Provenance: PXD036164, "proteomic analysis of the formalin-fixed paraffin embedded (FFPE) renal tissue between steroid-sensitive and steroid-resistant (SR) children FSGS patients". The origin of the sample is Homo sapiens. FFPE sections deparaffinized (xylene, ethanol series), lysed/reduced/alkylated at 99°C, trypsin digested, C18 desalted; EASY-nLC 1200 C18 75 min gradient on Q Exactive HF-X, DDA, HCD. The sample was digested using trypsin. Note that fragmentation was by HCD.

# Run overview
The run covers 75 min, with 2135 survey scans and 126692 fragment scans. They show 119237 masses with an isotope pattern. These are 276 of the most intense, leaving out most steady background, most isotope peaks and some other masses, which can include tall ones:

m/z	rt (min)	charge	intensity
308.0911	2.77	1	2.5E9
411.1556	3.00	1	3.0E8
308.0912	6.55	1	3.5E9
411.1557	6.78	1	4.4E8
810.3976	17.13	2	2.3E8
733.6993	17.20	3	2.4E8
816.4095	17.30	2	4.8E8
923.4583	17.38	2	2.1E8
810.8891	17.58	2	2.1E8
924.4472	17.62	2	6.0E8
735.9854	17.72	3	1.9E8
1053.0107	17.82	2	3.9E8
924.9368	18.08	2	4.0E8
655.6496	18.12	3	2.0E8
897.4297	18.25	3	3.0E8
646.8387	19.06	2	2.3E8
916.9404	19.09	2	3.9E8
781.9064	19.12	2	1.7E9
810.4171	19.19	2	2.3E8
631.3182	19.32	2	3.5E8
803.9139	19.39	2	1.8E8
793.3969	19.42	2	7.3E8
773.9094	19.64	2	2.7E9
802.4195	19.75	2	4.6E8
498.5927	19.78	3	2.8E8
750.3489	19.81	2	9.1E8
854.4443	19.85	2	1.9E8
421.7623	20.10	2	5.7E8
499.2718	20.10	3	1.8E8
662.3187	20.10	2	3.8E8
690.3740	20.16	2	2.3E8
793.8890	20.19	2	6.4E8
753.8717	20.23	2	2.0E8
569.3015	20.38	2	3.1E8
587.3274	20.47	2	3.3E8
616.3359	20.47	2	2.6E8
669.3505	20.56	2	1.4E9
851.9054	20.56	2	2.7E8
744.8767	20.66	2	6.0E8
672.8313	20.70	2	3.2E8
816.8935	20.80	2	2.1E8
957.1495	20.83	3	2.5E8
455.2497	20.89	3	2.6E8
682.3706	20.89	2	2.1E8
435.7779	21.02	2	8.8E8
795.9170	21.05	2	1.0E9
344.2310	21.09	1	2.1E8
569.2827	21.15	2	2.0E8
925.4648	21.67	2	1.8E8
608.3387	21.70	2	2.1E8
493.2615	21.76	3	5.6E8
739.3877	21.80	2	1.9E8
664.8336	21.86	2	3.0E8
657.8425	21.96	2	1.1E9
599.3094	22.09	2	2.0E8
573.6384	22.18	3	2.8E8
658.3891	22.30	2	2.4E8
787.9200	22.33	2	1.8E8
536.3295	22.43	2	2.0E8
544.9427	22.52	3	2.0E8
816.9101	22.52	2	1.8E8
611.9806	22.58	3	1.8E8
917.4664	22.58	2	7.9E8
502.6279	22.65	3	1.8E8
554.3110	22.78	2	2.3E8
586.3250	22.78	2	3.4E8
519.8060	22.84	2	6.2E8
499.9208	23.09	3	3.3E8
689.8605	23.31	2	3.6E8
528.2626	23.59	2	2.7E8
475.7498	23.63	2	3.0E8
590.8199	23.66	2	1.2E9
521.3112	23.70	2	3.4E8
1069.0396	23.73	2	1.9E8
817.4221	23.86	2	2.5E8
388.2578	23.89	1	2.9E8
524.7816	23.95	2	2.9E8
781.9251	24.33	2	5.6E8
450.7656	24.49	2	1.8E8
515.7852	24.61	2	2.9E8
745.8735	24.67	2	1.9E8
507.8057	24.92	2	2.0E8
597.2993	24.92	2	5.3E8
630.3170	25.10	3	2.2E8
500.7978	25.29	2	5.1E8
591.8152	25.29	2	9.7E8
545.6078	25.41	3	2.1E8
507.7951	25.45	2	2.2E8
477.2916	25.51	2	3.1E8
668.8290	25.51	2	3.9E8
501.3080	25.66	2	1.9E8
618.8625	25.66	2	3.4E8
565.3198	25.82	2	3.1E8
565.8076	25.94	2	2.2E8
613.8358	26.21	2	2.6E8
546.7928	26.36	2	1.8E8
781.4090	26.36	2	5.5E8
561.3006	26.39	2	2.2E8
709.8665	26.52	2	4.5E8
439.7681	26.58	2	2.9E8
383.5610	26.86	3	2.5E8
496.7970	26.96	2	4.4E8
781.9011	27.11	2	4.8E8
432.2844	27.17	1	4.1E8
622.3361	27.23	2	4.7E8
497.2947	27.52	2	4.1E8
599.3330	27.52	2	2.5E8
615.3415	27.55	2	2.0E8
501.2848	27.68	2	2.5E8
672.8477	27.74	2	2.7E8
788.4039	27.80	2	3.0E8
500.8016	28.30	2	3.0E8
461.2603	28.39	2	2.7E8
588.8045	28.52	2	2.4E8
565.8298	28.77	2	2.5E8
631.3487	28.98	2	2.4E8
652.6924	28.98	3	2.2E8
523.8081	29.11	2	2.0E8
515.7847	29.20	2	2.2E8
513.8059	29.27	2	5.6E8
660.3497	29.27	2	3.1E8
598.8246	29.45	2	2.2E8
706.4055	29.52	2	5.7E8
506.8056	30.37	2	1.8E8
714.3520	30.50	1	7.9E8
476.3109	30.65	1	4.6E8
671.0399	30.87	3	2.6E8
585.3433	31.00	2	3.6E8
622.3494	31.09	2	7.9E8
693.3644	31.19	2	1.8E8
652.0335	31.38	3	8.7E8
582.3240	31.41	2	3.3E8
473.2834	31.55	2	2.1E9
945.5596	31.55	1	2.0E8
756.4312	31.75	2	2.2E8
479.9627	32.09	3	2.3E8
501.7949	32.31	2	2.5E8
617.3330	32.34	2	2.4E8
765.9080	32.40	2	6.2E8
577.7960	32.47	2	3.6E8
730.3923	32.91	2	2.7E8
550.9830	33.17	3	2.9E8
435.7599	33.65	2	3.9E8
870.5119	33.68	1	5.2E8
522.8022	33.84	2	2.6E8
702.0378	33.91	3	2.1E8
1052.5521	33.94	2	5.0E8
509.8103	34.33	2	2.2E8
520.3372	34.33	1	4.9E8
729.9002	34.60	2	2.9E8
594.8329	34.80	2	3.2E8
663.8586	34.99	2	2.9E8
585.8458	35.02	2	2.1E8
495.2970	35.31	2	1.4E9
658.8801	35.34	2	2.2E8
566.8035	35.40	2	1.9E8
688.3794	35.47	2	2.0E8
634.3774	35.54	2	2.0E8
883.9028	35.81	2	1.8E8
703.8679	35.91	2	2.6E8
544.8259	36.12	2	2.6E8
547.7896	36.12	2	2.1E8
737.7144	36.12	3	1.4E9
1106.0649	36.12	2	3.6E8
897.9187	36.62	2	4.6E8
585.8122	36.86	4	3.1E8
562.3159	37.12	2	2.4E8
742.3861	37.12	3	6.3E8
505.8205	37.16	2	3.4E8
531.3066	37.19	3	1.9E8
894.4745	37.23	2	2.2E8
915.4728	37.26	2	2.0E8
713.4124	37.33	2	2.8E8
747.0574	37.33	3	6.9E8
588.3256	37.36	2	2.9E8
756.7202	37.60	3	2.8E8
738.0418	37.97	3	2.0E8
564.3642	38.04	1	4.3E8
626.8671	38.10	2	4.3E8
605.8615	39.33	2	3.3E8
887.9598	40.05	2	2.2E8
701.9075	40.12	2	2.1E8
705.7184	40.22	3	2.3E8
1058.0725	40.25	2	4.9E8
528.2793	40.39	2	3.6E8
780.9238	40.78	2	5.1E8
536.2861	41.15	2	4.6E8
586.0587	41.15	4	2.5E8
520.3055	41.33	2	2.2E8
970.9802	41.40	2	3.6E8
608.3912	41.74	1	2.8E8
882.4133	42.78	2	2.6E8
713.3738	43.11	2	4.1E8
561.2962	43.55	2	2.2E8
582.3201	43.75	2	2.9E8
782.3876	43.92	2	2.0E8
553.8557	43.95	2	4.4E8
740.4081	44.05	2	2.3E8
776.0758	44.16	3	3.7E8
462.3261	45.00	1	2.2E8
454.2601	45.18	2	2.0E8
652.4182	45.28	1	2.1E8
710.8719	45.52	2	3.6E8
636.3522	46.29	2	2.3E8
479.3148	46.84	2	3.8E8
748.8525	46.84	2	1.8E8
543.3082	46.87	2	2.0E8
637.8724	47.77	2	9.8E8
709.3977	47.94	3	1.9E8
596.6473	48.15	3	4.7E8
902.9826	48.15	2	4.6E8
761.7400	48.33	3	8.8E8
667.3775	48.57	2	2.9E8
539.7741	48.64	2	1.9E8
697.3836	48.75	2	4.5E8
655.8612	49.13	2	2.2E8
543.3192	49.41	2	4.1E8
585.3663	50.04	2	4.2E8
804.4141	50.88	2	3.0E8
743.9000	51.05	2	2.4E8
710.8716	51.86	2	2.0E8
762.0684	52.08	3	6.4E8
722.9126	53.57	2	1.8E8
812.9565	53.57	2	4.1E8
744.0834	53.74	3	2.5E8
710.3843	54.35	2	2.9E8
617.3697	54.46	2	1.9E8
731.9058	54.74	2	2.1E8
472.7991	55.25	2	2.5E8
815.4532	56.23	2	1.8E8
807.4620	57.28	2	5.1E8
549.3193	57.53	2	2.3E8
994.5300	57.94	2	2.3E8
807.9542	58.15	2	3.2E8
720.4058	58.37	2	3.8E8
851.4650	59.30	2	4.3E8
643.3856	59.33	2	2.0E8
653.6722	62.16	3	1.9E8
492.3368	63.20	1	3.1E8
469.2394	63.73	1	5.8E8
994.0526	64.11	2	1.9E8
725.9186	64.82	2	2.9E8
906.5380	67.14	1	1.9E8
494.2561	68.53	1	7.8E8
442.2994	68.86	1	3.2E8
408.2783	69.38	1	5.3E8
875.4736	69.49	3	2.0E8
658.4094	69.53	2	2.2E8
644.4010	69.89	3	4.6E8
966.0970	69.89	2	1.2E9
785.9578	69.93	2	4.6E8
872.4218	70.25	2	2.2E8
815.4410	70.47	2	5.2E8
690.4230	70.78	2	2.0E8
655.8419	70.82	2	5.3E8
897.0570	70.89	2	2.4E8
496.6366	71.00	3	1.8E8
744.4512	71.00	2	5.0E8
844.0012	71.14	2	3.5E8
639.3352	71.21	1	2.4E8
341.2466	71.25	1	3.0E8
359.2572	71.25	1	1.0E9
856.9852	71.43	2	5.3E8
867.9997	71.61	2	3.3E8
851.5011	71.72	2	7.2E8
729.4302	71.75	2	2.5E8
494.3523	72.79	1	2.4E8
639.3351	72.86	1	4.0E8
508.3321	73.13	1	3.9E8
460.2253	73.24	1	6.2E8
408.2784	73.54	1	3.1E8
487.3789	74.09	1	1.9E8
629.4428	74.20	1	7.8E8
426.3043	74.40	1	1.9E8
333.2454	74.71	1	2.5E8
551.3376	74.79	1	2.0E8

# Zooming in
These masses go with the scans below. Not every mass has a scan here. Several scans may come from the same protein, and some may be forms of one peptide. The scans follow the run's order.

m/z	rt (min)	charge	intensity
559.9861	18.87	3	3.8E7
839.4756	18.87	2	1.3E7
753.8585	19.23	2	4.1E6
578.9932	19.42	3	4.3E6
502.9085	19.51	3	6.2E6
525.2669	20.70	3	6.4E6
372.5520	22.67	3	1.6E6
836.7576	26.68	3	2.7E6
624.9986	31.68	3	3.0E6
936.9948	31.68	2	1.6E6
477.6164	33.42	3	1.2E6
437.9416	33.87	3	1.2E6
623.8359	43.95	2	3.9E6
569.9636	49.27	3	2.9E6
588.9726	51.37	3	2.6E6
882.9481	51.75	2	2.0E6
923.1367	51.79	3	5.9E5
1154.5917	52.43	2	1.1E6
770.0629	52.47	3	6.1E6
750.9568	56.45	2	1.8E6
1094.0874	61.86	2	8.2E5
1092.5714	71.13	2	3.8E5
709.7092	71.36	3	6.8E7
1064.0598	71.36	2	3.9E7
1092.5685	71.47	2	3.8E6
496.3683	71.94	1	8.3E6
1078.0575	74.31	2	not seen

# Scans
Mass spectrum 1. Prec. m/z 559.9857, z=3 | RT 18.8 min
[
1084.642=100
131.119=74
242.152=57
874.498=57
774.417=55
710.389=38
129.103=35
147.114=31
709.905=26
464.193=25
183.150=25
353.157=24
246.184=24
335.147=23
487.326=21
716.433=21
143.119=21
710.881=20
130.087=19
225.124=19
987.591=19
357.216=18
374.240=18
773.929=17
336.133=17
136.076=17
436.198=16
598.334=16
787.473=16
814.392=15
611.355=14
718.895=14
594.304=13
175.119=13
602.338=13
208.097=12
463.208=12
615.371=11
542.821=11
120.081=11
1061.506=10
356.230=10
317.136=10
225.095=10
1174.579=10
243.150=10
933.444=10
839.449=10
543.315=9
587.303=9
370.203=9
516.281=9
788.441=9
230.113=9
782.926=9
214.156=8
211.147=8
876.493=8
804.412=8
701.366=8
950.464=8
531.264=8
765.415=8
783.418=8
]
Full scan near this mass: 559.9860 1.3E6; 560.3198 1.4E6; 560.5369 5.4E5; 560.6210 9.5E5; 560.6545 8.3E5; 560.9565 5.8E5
Candidate: LQQSHPLSATQIQVK
Confidence: confident
From: Spectrin alpha chain, non-erythrocytic 1 (SPTAN1, Q13813)
Identified fragments:
ion	m/z
y1-18	129.10
y1-17	130.09
y1	147.11
int PL-28	183.15
int PL	211.15
a2	214.16
b2-17	225.12
int TQ	230.11
b2	242.15
y2	246.18
int QSH-18	335.15
int QSH	353.16
y3-18	356.23
y3-17	357.22
b3	370.20
y3	374.24
y4	487.33
y10^2	542.82
b11-18^2	587.30
b5	594.30
y11-18^2	602.34
y11^2	611.36
y5	615.37
y13-18^2	709.91
y13-17^2	710.39
y6	716.43
y13^2	718.90
y14-18^2	773.93
y14-17^2	774.42
y14^2	782.93
y7	787.47
y8	874.50
y9	987.59
y10	1084.64
b11-17	1174.58

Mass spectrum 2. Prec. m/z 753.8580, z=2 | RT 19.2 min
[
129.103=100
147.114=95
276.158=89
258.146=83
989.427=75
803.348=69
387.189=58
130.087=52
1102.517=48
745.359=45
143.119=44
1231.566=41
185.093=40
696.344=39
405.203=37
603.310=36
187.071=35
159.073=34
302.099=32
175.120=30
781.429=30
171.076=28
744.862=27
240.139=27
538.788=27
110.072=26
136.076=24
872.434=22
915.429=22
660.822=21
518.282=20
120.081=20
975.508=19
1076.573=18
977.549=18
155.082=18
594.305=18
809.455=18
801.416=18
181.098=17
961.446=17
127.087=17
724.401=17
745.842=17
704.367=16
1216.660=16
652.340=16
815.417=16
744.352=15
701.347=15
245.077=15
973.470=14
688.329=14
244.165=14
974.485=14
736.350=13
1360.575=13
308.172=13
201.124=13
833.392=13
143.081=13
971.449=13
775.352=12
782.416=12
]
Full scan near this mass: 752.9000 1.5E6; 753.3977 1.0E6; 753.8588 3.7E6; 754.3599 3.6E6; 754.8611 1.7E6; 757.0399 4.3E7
Candidate: DADETK(+14.02)EWIEEK
Confidence: likely
Other contenders: DADETKE(+14.02)WIEEK [unlikely]
Localization is not certain.
From: Spectrin alpha chain, non-erythrocytic 1 (SPTAN1, Q13813)
Identified fragments under the best match:
ion	m/z
y1-18	129.10
y1-17	130.09
y1	147.11
a2	159.07
b2	187.07
int TK(+14.02)	244.17
int DE	245.08
y2-18	258.15
y2	276.16
b3	302.10
y3-18	387.19
y3	405.20
y4	518.28
y8^2	538.79
y9-18^2	594.31
y9^2	603.31
y10^2	660.82
y11^2	696.34
y5	704.37
parent-18^2	744.86
parent-18^2 M+1	745.36
a7	775.35
b7	803.35
y7	975.51
b8	989.43
y8	1076.57
b9	1102.52
b10	1231.57
b11	1360.58

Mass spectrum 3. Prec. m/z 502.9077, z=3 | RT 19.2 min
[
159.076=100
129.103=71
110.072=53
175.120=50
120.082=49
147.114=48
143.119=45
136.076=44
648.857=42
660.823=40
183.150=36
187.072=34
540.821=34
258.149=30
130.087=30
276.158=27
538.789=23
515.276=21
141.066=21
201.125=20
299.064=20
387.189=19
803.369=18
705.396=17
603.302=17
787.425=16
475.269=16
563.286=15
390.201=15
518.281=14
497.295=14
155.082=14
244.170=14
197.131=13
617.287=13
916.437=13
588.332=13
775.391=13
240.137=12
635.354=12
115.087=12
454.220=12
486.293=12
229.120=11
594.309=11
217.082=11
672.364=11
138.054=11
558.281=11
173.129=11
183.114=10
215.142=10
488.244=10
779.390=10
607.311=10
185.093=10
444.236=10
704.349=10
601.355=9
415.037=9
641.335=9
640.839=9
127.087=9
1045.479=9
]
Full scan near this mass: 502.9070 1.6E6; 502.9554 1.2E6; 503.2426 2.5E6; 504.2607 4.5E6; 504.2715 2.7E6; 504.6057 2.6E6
Candidate: DADETK(+14.02)EWIEEK
Confidence: possible
Other contenders: DADETKE(+14.02)WIEEK [unlikely]
Localization is not certain.
From: Spectrin alpha chain, non-erythrocytic 1 (SPTAN1, Q13813)
Identified fragments under the best match:
ion	m/z
y1-18	129.10
y1-17	130.09
y1	147.11
a2	159.08
b2	187.07
y2-18	258.15
y2	276.16
y3-18	387.19
y4	518.28
y8^2	538.79
y9-18^2	594.31
y9^2	603.30
y10^2	660.82
y5	704.35

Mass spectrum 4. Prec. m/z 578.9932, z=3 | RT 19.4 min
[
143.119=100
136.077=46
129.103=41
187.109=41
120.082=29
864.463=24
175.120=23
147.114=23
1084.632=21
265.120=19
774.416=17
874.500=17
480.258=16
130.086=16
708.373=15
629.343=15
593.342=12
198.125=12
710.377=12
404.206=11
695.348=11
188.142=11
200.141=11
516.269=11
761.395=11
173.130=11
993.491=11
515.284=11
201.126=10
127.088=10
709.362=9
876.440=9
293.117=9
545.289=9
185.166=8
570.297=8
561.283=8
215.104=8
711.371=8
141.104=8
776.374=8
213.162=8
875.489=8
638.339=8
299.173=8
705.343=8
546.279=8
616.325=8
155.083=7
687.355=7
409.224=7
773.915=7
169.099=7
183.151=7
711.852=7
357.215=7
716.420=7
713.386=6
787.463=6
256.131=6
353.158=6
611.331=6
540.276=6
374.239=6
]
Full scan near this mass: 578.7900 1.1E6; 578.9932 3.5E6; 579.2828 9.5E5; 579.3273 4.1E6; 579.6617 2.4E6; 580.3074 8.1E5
Relative to scan 1, the neutral mass is about 57.02 Da heavier. Shared peaks include scan 1's y1, y3, y6, y7, y8 and y10. Shifted by that mass: that scan's b2 to 299.17.
Candidate: (+57.02)-LQQSHPLSATQIQVK
Confidence: likely
From: Spectrin alpha chain, non-erythrocytic 1 (SPTAN1, Q13813), if the peptide is right
Identified fragments:
ion	m/z
y1-18	129.10
y1-17	130.09
a1	143.12
y1	147.11
b2	299.17
int QSH	353.16
y3-17	357.22
y3	374.24
b3-18	409.22
y13-17^2	710.38
y6	716.42
y14-18^2	773.92
y14-17^2	774.42
y7	787.46
y8	874.50
y10	1084.63

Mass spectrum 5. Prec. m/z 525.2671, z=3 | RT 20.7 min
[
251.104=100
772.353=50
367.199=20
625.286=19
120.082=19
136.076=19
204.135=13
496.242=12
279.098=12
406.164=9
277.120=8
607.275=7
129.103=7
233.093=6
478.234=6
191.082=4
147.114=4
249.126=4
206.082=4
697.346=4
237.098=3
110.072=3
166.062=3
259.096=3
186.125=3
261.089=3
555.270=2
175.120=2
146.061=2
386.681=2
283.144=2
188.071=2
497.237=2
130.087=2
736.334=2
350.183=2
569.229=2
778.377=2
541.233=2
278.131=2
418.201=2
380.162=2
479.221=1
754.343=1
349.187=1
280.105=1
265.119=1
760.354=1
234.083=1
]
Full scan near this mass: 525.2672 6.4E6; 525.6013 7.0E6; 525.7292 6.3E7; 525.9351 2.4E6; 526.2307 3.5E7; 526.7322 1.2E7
Candidate: (+27.99)-HALLEADVAAHQDR
Confidence: possible
From: Spectrin alpha chain, non-erythrocytic 1 (SPTAN1, Q13813), if the peptide is right
Identified fragments:
ion	m/z
immonium H	110.07
b1	166.06
y1	175.12
b2	237.10
y4^2	278.13
b3	350.18
y3	418.20
y4	555.27
y6	697.35
b7-18	760.35
b7	778.38

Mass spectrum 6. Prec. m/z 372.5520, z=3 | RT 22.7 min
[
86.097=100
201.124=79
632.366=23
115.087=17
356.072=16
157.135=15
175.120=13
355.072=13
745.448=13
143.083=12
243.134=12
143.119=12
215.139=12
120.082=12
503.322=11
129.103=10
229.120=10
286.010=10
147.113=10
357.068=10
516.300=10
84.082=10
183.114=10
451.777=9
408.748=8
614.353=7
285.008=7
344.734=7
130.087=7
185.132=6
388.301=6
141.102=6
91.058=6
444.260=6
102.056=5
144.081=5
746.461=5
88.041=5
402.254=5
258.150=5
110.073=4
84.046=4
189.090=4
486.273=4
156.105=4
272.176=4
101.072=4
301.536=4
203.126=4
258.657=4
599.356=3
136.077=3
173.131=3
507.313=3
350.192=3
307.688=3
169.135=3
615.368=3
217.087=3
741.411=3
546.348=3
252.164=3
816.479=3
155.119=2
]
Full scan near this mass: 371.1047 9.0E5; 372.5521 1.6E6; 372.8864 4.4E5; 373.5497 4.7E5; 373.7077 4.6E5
Candidate: unidentified

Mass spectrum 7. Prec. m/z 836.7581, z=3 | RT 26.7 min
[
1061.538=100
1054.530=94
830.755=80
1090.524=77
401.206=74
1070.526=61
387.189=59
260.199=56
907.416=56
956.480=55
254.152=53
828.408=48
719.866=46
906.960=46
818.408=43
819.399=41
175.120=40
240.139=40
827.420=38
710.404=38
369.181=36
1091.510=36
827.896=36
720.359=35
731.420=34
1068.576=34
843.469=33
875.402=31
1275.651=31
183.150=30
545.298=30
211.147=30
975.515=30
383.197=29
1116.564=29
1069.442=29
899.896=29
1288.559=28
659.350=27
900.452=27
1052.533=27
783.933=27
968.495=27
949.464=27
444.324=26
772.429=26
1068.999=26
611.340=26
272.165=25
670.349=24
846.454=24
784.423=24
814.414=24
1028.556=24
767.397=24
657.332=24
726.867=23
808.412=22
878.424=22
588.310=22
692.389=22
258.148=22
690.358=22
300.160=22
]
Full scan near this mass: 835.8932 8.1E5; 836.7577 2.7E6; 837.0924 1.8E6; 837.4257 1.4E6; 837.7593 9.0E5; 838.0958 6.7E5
Candidate: EK(+14.02)EPIVGSTDYGKDEDSAEALLK
Confidence: possible
Other contenders: E(+14.02)KEPIVGSTDYGKDEDSAEALLK [unlikely]; EKE(+14.02)PIVGSTDYGKDEDSAEALLK [unlikely]
Localization is not certain.
From: Spectrin alpha chain, non-erythrocytic 1 (SPTAN1, Q13813)
Identified fragments under the best match:
ion	m/z
b2-18	254.15
y2	260.20
b2	272.17
b3-18	383.20
b3	401.21
y4	444.32
b5	611.34
b6-18	692.39
b6	710.40
y13^2	719.87
y7	731.42
y15-17^2	819.40
y15^2	827.90
parent-18^3	830.76
y8	846.45
y18^2	949.46
y9	975.52
b10-18	1052.53
y20^2	1054.53
b10	1070.53
y10	1090.52
y12	1275.65

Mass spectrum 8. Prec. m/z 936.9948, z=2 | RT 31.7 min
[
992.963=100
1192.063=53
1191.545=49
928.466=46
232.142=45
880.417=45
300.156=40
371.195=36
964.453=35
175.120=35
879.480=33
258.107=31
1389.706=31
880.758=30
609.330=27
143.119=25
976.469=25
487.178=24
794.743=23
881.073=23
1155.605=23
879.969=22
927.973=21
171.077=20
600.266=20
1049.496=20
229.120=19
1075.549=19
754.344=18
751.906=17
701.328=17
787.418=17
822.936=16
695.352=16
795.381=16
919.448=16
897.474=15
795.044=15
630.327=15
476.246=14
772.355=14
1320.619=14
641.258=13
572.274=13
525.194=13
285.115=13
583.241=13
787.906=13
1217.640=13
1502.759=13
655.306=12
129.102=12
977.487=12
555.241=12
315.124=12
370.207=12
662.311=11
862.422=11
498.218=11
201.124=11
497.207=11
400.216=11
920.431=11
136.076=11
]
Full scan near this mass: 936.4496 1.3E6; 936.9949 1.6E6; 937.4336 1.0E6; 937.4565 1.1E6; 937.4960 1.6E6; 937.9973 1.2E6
Candidate: DLAALGDK(+14.02)VNSLGETAER
Confidence: probable
From: Spectrin alpha chain, non-erythrocytic 1 (SPTAN1, Q13813)
Identified fragments:
ion	m/z
y1	175.12
a2	201.12
b2	229.12
b3	300.16
b4	371.20
y4	476.25
y11^2	609.33
y6	662.31
y13^2	695.35
y14^2	751.91
y15^2	787.42
y16^2	822.94
y8	862.42
y17^2	879.48
parent-18^2	927.97
parent-17^2	928.47
y9	976.47
y10	1075.55
y11	1217.64
y13	1389.71
y14	1502.76

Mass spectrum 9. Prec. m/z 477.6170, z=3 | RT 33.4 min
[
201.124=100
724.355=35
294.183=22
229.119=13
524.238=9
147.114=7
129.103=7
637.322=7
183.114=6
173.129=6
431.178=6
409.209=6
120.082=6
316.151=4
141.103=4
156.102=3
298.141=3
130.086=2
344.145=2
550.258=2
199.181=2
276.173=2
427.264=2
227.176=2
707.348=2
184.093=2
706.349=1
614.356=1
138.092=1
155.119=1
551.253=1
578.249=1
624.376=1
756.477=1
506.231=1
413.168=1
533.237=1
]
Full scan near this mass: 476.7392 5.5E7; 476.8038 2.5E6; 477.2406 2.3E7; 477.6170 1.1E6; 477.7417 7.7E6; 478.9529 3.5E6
Candidate: no peptide assigned

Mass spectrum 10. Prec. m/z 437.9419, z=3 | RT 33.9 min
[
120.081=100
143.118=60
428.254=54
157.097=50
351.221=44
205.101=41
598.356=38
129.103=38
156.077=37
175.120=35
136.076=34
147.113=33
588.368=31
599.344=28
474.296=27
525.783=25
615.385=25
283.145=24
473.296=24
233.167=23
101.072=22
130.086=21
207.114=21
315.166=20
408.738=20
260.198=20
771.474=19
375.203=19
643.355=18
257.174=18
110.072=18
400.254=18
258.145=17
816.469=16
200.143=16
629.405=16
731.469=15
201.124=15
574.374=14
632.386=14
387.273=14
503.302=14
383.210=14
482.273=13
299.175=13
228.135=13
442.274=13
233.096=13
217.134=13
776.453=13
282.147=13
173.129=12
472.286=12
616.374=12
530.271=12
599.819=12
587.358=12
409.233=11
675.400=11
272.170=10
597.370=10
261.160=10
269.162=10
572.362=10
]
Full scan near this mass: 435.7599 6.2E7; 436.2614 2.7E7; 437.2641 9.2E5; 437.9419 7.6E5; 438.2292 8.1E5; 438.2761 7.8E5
Candidate: GK(+14.02)DLIGVQNLLK
Confidence: likely
Other contenders: GKD(+14.02)LIGVQNLLK [unlikely]
Localization is not certain.
From: Spectrin alpha chain, non-erythrocytic 1 (SPTAN1, Q13813)
Identified fragments under the best match:
ion	m/z
immonium Q	101.07
y1-18	129.10
y1-17	130.09
y1	147.11
b2	200.14
y2	260.20
b3	315.17
a4	400.25
b4	428.25
b6	598.36
y5	615.39
y7	771.47

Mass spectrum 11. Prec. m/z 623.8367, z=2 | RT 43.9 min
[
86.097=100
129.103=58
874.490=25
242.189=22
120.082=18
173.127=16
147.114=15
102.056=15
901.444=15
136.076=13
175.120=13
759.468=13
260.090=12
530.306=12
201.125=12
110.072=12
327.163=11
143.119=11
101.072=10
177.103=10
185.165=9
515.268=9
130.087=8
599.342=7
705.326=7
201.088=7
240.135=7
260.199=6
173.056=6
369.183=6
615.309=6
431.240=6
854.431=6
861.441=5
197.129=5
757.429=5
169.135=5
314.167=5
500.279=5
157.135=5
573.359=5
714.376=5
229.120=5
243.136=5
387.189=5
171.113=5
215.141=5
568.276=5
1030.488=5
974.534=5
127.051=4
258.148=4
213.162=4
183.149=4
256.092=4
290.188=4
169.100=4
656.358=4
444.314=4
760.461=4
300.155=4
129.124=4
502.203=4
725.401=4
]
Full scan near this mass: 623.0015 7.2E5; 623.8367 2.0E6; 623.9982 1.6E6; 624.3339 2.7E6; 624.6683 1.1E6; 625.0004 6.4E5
Candidate: GDSLDSVEALIK
Confidence: possible
Other contenders: GDSLDSVEALLK [possible]
I/L variants: identical fragment masses.
From: Spectrin alpha chain, non-erythrocytic 1 (SPTAN1, Q13813)
Identified fragments under the best match:
ion	m/z
immonium L/I	86.10
immonium E	102.06
y1-18	129.10
y1-17	130.09
y1	147.11
b2	173.06
y2-18	242.19
b3	260.09
y2	260.20
int VEA	300.16
int SVEA	387.19
y4	444.31
y5	573.36
parent-17^2	615.31
y7	759.47
y8	874.49

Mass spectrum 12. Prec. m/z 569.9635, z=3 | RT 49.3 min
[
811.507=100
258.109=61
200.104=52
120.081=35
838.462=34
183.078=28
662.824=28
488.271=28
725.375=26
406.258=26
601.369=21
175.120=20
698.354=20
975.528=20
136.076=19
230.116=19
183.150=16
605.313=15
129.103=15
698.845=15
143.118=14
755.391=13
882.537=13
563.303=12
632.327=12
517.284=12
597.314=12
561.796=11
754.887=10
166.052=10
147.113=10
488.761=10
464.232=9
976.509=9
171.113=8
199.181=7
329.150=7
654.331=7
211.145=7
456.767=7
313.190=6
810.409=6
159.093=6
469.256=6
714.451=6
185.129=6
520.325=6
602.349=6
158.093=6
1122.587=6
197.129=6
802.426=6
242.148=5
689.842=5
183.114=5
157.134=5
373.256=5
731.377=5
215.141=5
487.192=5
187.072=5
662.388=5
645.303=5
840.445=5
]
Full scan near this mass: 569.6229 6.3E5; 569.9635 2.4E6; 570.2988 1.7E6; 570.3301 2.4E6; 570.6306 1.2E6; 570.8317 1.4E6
Candidate: AQLADSFHLQQFFR
Confidence: confident
From: Spectrin alpha chain, non-erythrocytic 1 (SPTAN1, Q13813)
Identified fragments:
ion	m/z
immonium F	120.08
int LA-28	157.13
y1-17	158.09
y1	175.12
b2-17	183.08
int LA	185.13
int AD	187.07
b2	200.10
int QL	242.15
b3	313.19
y3	469.26
int DSFH	487.19
y7^2	488.27
y8^2	561.80
y4	597.31
y9^2	605.31
y10^2	662.82
y11-17^2	689.84
y11^2	698.35
y5	725.38
y12^2	754.89
y12^2 M+1	755.39
y13-17^2	810.41
y6	838.46
y7	975.53
y8	1122.59

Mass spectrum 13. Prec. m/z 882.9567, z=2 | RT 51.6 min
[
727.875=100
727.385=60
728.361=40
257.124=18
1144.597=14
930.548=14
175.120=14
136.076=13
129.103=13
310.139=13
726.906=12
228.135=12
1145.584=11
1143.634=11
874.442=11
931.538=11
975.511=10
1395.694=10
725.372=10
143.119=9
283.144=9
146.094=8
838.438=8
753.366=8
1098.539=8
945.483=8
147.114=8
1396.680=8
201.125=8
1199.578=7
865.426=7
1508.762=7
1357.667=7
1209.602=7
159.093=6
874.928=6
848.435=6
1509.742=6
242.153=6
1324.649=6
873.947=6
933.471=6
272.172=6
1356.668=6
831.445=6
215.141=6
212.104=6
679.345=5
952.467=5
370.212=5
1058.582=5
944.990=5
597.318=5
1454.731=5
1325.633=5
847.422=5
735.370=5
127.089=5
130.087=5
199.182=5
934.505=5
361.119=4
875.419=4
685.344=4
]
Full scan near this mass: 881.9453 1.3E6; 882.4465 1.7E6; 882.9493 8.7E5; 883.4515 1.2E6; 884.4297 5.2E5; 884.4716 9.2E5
Against scan 12, this peptide measures about 57.03 Da heavier. The peaks in common include that scan's y1, y4, y5 and y7. Shifted by that mass: scan 12's b3 to 370.21.
Candidate: (+57.02)-AQLADSFHLQQFFR
Confidence: likely
From: Spectrin alpha chain, non-erythrocytic 1 (SPTAN1, Q13813), if the peptide is right
Identified fragments:
ion	m/z
y1	175.12
b2	257.12
b3	370.21
y4	597.32
y5	725.37
parent-18^2	873.95
parent-17^2	874.44
y7	975.51
y9	1209.60
y10	1324.65
y11	1395.69
y12	1508.76

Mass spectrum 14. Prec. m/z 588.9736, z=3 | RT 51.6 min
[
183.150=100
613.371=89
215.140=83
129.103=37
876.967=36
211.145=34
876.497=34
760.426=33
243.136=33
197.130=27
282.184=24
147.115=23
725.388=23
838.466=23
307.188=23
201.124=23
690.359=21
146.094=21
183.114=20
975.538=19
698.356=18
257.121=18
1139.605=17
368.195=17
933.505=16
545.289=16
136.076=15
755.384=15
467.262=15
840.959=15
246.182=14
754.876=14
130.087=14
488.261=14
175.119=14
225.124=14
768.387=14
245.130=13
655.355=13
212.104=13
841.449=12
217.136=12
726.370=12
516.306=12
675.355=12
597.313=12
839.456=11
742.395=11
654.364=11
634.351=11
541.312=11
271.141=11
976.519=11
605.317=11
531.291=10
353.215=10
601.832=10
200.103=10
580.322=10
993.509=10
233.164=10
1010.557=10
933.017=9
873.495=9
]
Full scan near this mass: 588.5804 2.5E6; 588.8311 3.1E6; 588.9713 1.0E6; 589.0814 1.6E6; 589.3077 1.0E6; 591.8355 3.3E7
Candidate: (+57.02)-AQLADSFHLQQFFR
Confidence: unlikely
From: Spectrin alpha chain, non-erythrocytic 1 (SPTAN1, Q13813), if the peptide is right
Identified fragments:
ion	m/z
y1	175.12
b2	257.12
y7^2	488.26
y4	597.31
y9^2	605.32
y11^2	698.36
y12^2	754.88
y12^2 M+1	755.38
y6	838.47

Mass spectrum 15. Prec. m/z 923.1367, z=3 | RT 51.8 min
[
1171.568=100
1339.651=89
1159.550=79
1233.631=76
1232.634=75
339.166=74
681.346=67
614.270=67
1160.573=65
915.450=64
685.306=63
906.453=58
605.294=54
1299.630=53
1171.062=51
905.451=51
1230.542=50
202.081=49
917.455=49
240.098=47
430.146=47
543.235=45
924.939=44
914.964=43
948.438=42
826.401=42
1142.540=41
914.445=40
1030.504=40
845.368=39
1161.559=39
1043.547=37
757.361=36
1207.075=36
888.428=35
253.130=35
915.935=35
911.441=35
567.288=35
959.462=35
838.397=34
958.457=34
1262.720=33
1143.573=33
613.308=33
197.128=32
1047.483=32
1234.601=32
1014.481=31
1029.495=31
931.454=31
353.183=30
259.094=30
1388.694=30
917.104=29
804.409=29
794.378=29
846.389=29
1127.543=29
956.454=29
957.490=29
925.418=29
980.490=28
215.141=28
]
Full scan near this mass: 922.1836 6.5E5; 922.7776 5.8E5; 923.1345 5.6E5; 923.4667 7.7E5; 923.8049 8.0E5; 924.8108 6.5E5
Candidate: QQVAPTDDETGK(+14.02)ELVLALYDYQEK
Confidence: unlikely
Other contenders: QQVAPTDDE(+14.02)TGKELVLALYDYQEK [unlikely]; QQVAPTDDETGKE(+14.02)LVLALYDYQEK [unlikely]
Localization is not certain.
From: Spectrin alpha chain, non-erythrocytic 1 (SPTAN1, Q13813), if the peptide is right
Identified fragments under the best match:
ion	m/z
b2-17	240.10
b3-17	339.17
y4	567.29
b15-18^2	804.41
y6	845.37
b17^2	905.45
parent-17^3	917.46
y7	958.46
y7 M+1	959.46
y8	1029.50
y8 M+1	1030.50
b19^2	1043.55
y20^2	1171.06
y20^2 M+1	1171.57

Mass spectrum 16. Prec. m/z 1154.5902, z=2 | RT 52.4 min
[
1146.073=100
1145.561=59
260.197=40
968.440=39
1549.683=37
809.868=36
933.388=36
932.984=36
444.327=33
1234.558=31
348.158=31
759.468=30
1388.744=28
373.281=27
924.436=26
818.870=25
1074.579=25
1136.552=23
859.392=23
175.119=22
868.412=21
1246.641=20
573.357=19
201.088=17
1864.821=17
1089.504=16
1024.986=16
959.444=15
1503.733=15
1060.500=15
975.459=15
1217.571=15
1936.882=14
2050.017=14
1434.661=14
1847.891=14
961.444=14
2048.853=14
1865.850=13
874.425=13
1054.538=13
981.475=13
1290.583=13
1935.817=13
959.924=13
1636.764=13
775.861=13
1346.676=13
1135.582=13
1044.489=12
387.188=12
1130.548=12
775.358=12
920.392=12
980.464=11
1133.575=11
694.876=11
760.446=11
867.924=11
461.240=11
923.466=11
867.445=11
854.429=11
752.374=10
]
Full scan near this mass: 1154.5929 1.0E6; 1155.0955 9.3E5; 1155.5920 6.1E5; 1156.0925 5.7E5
Candidate: EAFLNTEDK(+14.02)GDSLDSVEALIK
Confidence: probable
From: Spectrin alpha chain, non-erythrocytic 1 (SPTAN1, Q13813)
Identified fragments:
ion	m/z
b2	201.09
y2	260.20
b3	348.16
y3	373.28
int EDK(+14.02)	387.19
b4	461.24
y5	573.36
y13^2	694.88
y7	759.47
b14^2	775.36
b14^2 M+1	775.86
b15-18^2	809.87
b15^2	818.87
b16-18^2	859.39
y16^2	867.45
b16^2	868.41
b8	920.39
b18-18^2	959.44
b18-17^2	959.92
b18^2	968.44
b19^2	1024.99
b9-18	1044.49
y19^2	1054.54
parent-18^2	1145.56
parent-17^2	1146.07
b11	1234.56
y12	1246.64
y13	1388.74
b13	1434.66
b14	1549.68
b15	1636.76
y17	1847.89
b17	1864.82

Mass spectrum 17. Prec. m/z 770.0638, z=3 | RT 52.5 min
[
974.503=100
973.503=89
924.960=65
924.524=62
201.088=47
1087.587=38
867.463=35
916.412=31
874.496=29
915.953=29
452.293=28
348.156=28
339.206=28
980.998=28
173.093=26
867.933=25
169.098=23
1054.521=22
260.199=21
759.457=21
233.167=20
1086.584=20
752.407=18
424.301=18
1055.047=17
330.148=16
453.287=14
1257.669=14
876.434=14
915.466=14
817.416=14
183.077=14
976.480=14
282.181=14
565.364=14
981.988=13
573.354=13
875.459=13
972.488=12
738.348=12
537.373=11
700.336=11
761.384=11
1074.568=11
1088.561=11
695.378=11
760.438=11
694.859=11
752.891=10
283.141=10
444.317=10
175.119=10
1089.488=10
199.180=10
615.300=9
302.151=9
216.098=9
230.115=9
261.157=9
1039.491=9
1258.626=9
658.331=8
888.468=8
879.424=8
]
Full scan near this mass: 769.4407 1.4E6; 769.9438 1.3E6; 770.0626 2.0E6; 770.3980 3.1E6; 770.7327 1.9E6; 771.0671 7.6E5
Candidate: no peptide assigned

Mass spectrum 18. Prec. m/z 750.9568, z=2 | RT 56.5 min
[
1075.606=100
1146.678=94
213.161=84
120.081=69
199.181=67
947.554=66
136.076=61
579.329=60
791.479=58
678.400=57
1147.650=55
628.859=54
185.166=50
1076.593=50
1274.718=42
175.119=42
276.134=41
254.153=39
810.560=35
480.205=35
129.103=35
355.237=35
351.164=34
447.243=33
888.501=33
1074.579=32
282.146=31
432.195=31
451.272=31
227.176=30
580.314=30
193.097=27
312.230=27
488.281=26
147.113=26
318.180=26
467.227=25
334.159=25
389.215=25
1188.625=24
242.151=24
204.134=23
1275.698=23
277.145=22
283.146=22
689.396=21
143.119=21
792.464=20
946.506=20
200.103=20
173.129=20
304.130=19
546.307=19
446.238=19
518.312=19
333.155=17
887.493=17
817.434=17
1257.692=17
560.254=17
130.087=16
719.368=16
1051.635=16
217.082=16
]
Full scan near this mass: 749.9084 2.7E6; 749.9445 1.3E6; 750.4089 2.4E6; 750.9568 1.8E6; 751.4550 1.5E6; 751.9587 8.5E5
Candidate: LLQAQK(+27.99)LVQYLR
Confidence: probable
From: Spectrin alpha chain, non-erythrocytic 1 (SPTAN1, Q13813)
Identified fragments:
ion	m/z
immonium Y	136.08
y1	175.12
a2	199.18
b2	227.18
b3	355.24
y3	451.27
y4	579.33
y5	678.40
y6	791.48
y7	947.55
y8	1075.61
y9	1146.68
y10-17	1257.69
y10	1274.72

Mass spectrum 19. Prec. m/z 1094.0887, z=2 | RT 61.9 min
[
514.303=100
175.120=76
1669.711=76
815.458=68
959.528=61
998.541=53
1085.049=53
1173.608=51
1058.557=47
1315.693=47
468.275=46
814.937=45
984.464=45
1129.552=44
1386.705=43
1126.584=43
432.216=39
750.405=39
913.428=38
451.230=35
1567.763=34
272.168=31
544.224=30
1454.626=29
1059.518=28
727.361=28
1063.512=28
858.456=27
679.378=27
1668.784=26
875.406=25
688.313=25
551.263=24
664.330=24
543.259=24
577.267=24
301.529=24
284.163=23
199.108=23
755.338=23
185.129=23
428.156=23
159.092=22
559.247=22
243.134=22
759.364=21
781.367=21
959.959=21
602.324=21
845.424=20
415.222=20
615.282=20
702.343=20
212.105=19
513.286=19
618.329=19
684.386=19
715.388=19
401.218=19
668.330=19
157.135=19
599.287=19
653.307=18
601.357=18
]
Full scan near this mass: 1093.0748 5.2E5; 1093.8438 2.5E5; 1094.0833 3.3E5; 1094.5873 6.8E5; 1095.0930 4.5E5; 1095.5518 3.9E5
Candidate: GLVSSDELAK(+14.02)DVTGAEALLER
Confidence: unlikely
From: Spectrin alpha chain, non-erythrocytic 1 (SPTAN1, Q13813), if the peptide is right
Identified fragments:
ion	m/z
y1	175.12
y5	601.36
b7	688.31
y15^2	814.94
y8	858.46
y9	959.53
b11	1129.55
y11	1173.61
b14	1386.71

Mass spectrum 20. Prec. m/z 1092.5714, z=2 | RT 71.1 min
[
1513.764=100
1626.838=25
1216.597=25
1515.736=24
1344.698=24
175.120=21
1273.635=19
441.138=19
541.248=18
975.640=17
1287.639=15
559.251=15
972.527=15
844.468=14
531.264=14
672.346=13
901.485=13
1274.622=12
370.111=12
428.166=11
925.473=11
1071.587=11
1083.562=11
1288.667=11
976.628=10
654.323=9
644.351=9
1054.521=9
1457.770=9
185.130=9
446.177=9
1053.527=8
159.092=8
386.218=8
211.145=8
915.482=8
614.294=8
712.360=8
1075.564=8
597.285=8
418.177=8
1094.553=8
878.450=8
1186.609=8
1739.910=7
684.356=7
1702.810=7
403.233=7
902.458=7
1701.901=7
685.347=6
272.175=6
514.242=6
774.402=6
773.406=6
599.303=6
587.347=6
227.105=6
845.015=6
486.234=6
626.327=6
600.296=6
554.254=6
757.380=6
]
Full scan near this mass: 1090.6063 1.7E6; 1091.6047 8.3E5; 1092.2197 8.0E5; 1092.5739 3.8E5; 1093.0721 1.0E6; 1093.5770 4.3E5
Candidate: ALINADELASDVAGAE(+57.02)ALLDR
Confidence: probable
From: Spectrin alpha chain, non-erythrocytic 1 (SPTAN1, Q13813)
Identified fragments:
ion	m/z
y1	175.12
b2	185.13
y3	403.23
y5	587.35
y6	773.41
y6 M+1	774.40
y7	844.47
y8	901.49
y9	972.53
y10	1071.59
parent-18^2	1083.56
y11	1186.61
y12	1273.64
y13	1344.70
y14	1457.77

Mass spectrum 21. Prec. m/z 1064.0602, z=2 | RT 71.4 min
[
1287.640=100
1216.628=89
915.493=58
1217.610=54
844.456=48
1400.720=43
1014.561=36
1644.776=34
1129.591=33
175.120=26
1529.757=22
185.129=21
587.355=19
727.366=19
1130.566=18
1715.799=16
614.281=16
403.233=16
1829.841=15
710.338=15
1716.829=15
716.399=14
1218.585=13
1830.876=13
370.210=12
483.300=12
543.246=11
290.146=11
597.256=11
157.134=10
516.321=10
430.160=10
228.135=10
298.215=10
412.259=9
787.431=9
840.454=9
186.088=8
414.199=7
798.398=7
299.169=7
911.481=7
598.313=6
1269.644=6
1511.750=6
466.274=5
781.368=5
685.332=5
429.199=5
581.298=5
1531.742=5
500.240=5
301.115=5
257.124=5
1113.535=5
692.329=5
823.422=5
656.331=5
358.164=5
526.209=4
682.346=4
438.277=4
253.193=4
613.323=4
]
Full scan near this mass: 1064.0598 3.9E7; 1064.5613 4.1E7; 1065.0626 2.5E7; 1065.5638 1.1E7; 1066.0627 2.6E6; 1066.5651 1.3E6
Relative to scan 20, this peptide measures about 57.02 Da lighter. Recurring here: that scan's b2, y1, y3 and y5. Moved by the same mass: scan 20's y6 to 716.40, y7 to 787.43, y8 to 844.46, y9 to 915.49, y10 to 1014.56.
Candidate: ALINADELASDVAGAEALLDR
Confidence: confident
From: Spectrin alpha chain, non-erythrocytic 1 (SPTAN1, Q13813)
Identified fragments:
ion	m/z
a2	157.13
y1	175.12
b2	185.13
int NA	186.09
int IN	228.14
y2	290.15
b3	298.22
int NAD	301.12
int DEL	358.16
y3	403.23
b4	412.26
int INAD	414.20
int ADEL	429.20
int NADE	430.16
b5-17	466.27
b5	483.30
y4	516.32
b6-17	581.30
y5	587.36
b6	598.31
b7-17	710.34
y6	716.40
b7	727.37
y7	787.43
b8-17	823.42
b8	840.45
y8	844.46
b9	911.48
y9	915.49
y10	1014.56
b11	1113.54
y11	1129.59
y12	1216.63
y13-18	1269.64
y13	1287.64
y14	1400.72
y15-18	1511.75
y15	1529.76
y16	1644.78

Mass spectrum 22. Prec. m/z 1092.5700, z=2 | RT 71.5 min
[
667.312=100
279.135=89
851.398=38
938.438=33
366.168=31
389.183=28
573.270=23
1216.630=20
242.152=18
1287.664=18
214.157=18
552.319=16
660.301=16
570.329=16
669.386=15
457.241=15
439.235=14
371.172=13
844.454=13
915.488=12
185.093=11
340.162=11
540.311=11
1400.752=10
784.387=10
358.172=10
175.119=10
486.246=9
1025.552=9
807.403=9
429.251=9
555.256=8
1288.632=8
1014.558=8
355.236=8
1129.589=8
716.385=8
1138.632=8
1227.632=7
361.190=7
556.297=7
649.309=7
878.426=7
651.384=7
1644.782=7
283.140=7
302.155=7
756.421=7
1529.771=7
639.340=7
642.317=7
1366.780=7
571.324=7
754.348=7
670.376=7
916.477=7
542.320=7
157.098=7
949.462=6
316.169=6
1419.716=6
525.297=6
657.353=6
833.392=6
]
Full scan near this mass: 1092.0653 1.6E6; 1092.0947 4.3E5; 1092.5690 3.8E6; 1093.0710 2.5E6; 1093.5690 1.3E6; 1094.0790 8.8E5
Compared with scan 21, this peptide measures about 57.02 Da heavier. Shared peaks include that scan's y8, y9, y10, y11, y12, y13, y15 and y16. Moved by the same mass: scan 21's b2 to 242.15, b3 to 355.24, b5 to 540.31, b7 to 784.39.
Candidate: (+57.02)-ALINADELASDVAGAEALLDR
Confidence: likely
From: Spectrin alpha chain, non-erythrocytic 1 (SPTAN1, Q13813), if the peptide is right
Identified fragments:
ion	m/z
y1	175.12
a2	214.16
b2	242.15
b3	355.24
b5	540.31
y11-18^2	556.30
y5-17	570.33
y6	716.39
b7	784.39
y8	844.45
y9	915.49
y10	1014.56
y11	1129.59
y12	1216.63
y13	1287.66
y14	1400.75
y15	1529.77
y16	1644.78

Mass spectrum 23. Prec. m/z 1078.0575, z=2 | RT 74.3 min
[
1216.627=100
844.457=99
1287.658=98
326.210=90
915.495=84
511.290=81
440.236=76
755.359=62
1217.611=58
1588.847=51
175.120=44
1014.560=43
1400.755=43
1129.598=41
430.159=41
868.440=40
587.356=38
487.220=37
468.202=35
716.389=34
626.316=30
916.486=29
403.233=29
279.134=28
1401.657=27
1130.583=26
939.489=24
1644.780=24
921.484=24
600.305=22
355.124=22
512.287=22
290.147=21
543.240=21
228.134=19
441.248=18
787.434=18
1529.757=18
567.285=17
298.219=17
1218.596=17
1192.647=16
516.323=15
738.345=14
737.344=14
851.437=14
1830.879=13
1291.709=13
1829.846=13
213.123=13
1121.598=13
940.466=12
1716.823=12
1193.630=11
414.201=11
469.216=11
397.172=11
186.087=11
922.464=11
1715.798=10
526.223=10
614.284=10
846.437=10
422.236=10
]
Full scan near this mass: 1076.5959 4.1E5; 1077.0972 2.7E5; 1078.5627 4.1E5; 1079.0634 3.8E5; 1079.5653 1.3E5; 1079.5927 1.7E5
Relative to scan 21, this peptide measures about 27.99 Da heavier. Recurring here: that scan's y8, y9, y10, y11, y12, y13, y15 and y16. Moved by the same mass: scan 21's b2 to 213.12, b3 to 326.21, b5 to 511.29, b6 to 626.32, b7 to 755.36.
Candidate: (+27.99)-ALINADELASDVAGAEALLDR
Confidence: likely
From: Spectrin alpha chain, non-erythrocytic 1 (SPTAN1, Q13813), if the peptide is right
Identified fragments:
ion	m/z
y1	175.12
int NA	186.09
b2	213.12
int IN	228.13
y2	290.15
b3	326.21
y3	403.23
int INAD	414.20
b4-18	422.24
int NADE	430.16
b5	511.29
y4	516.32
y5	587.36
y12-17^2	600.31
b6	626.32
y6	716.39
b7-18	737.34
b7-17	738.35
b7	755.36
y7	787.43
y8	844.46
b8	868.44
y9	915.50
b9-18	921.48
b9-17	922.46
b9	939.49
y10	1014.56
y11	1129.60
y12	1216.63
y13	1287.66
y14	1400.76
y15	1529.76
y16	1644.78

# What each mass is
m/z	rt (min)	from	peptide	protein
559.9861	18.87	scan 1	LQQSHPLSATQIQVK	SPTAN1
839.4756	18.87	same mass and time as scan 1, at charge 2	LQQSHPLSATQIQVK	SPTAN1
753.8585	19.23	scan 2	DADETK(+14.02)EWIEEK (site uncertain)	SPTAN1
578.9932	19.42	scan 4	(+57.02)-LQQSHPLSATQIQVK (uncertain)	SPTAN1, if the peptide is right
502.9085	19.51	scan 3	DADETK(+14.02)EWIEEK (site uncertain)	SPTAN1
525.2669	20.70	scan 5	(+27.99)-HALLEADVAAHQDR (only a guess)	SPTAN1, if the peptide is right
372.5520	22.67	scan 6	unknown	-
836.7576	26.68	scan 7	EK(+14.02)EPIVGSTDYGKDEDSAEALLK (site uncertain)	SPTAN1
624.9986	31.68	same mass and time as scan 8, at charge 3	DLAALGDK(+14.02)VNSLGETAER	SPTAN1
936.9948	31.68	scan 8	DLAALGDK(+14.02)VNSLGETAER	SPTAN1
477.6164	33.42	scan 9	unknown	-
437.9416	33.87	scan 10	GK(+14.02)DLIGVQNLLK (site uncertain)	SPTAN1
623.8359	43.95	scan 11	GDSLDSVEALIK (I or L uncertain)	SPTAN1
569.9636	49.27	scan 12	AQLADSFHLQQFFR	SPTAN1
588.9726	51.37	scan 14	(+57.02)-AQLADSFHLQQFFR (only a guess)	SPTAN1, if the peptide is right
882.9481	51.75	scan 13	(+57.02)-AQLADSFHLQQFFR (uncertain)	SPTAN1, if the peptide is right
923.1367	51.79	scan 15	QQVAPTDDETGK(+14.02)ELVLALYDYQEK (only a guess)	SPTAN1, if the peptide is right
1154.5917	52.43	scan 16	EAFLNTEDK(+14.02)GDSLDSVEALIK	SPTAN1
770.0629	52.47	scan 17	unknown	-
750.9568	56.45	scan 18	LLQAQK(+27.99)LVQYLR	SPTAN1
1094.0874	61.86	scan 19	GLVSSDELAK(+14.02)DVTGAEALLER (only a guess)	SPTAN1, if the peptide is right
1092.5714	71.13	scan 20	ALINADELASDVAGAE(+57.02)ALLDR	SPTAN1
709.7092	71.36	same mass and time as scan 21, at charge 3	ALINADELASDVAGAEALLDR	SPTAN1
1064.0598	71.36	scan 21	ALINADELASDVAGAEALLDR	SPTAN1
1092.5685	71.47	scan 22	(+57.02)-ALINADELASDVAGAEALLDR (uncertain)	SPTAN1, if the peptide is right
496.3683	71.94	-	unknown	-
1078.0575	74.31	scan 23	(+27.99)-ALINADELASDVAGAEALLDR (uncertain)	SPTAN1, if the peptide is right

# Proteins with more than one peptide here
- Scans 1, 2, 3, 7, 8, 10, 11, 12, 16, 18, 20 and 21: 10 peptides of Spectrin alpha chain, non-erythrocytic 1 (SPTAN1, Q13813). These scans cover residues 145-156, 321-335, 382-402, 496-507, 567-580, 813-824, 908-930, 1241-1252, 1281-1298 and 1465-1485 of its 2472 residues. Scans 4, 5, 13, 14, 15, 19, 22 and 23 may belong here too.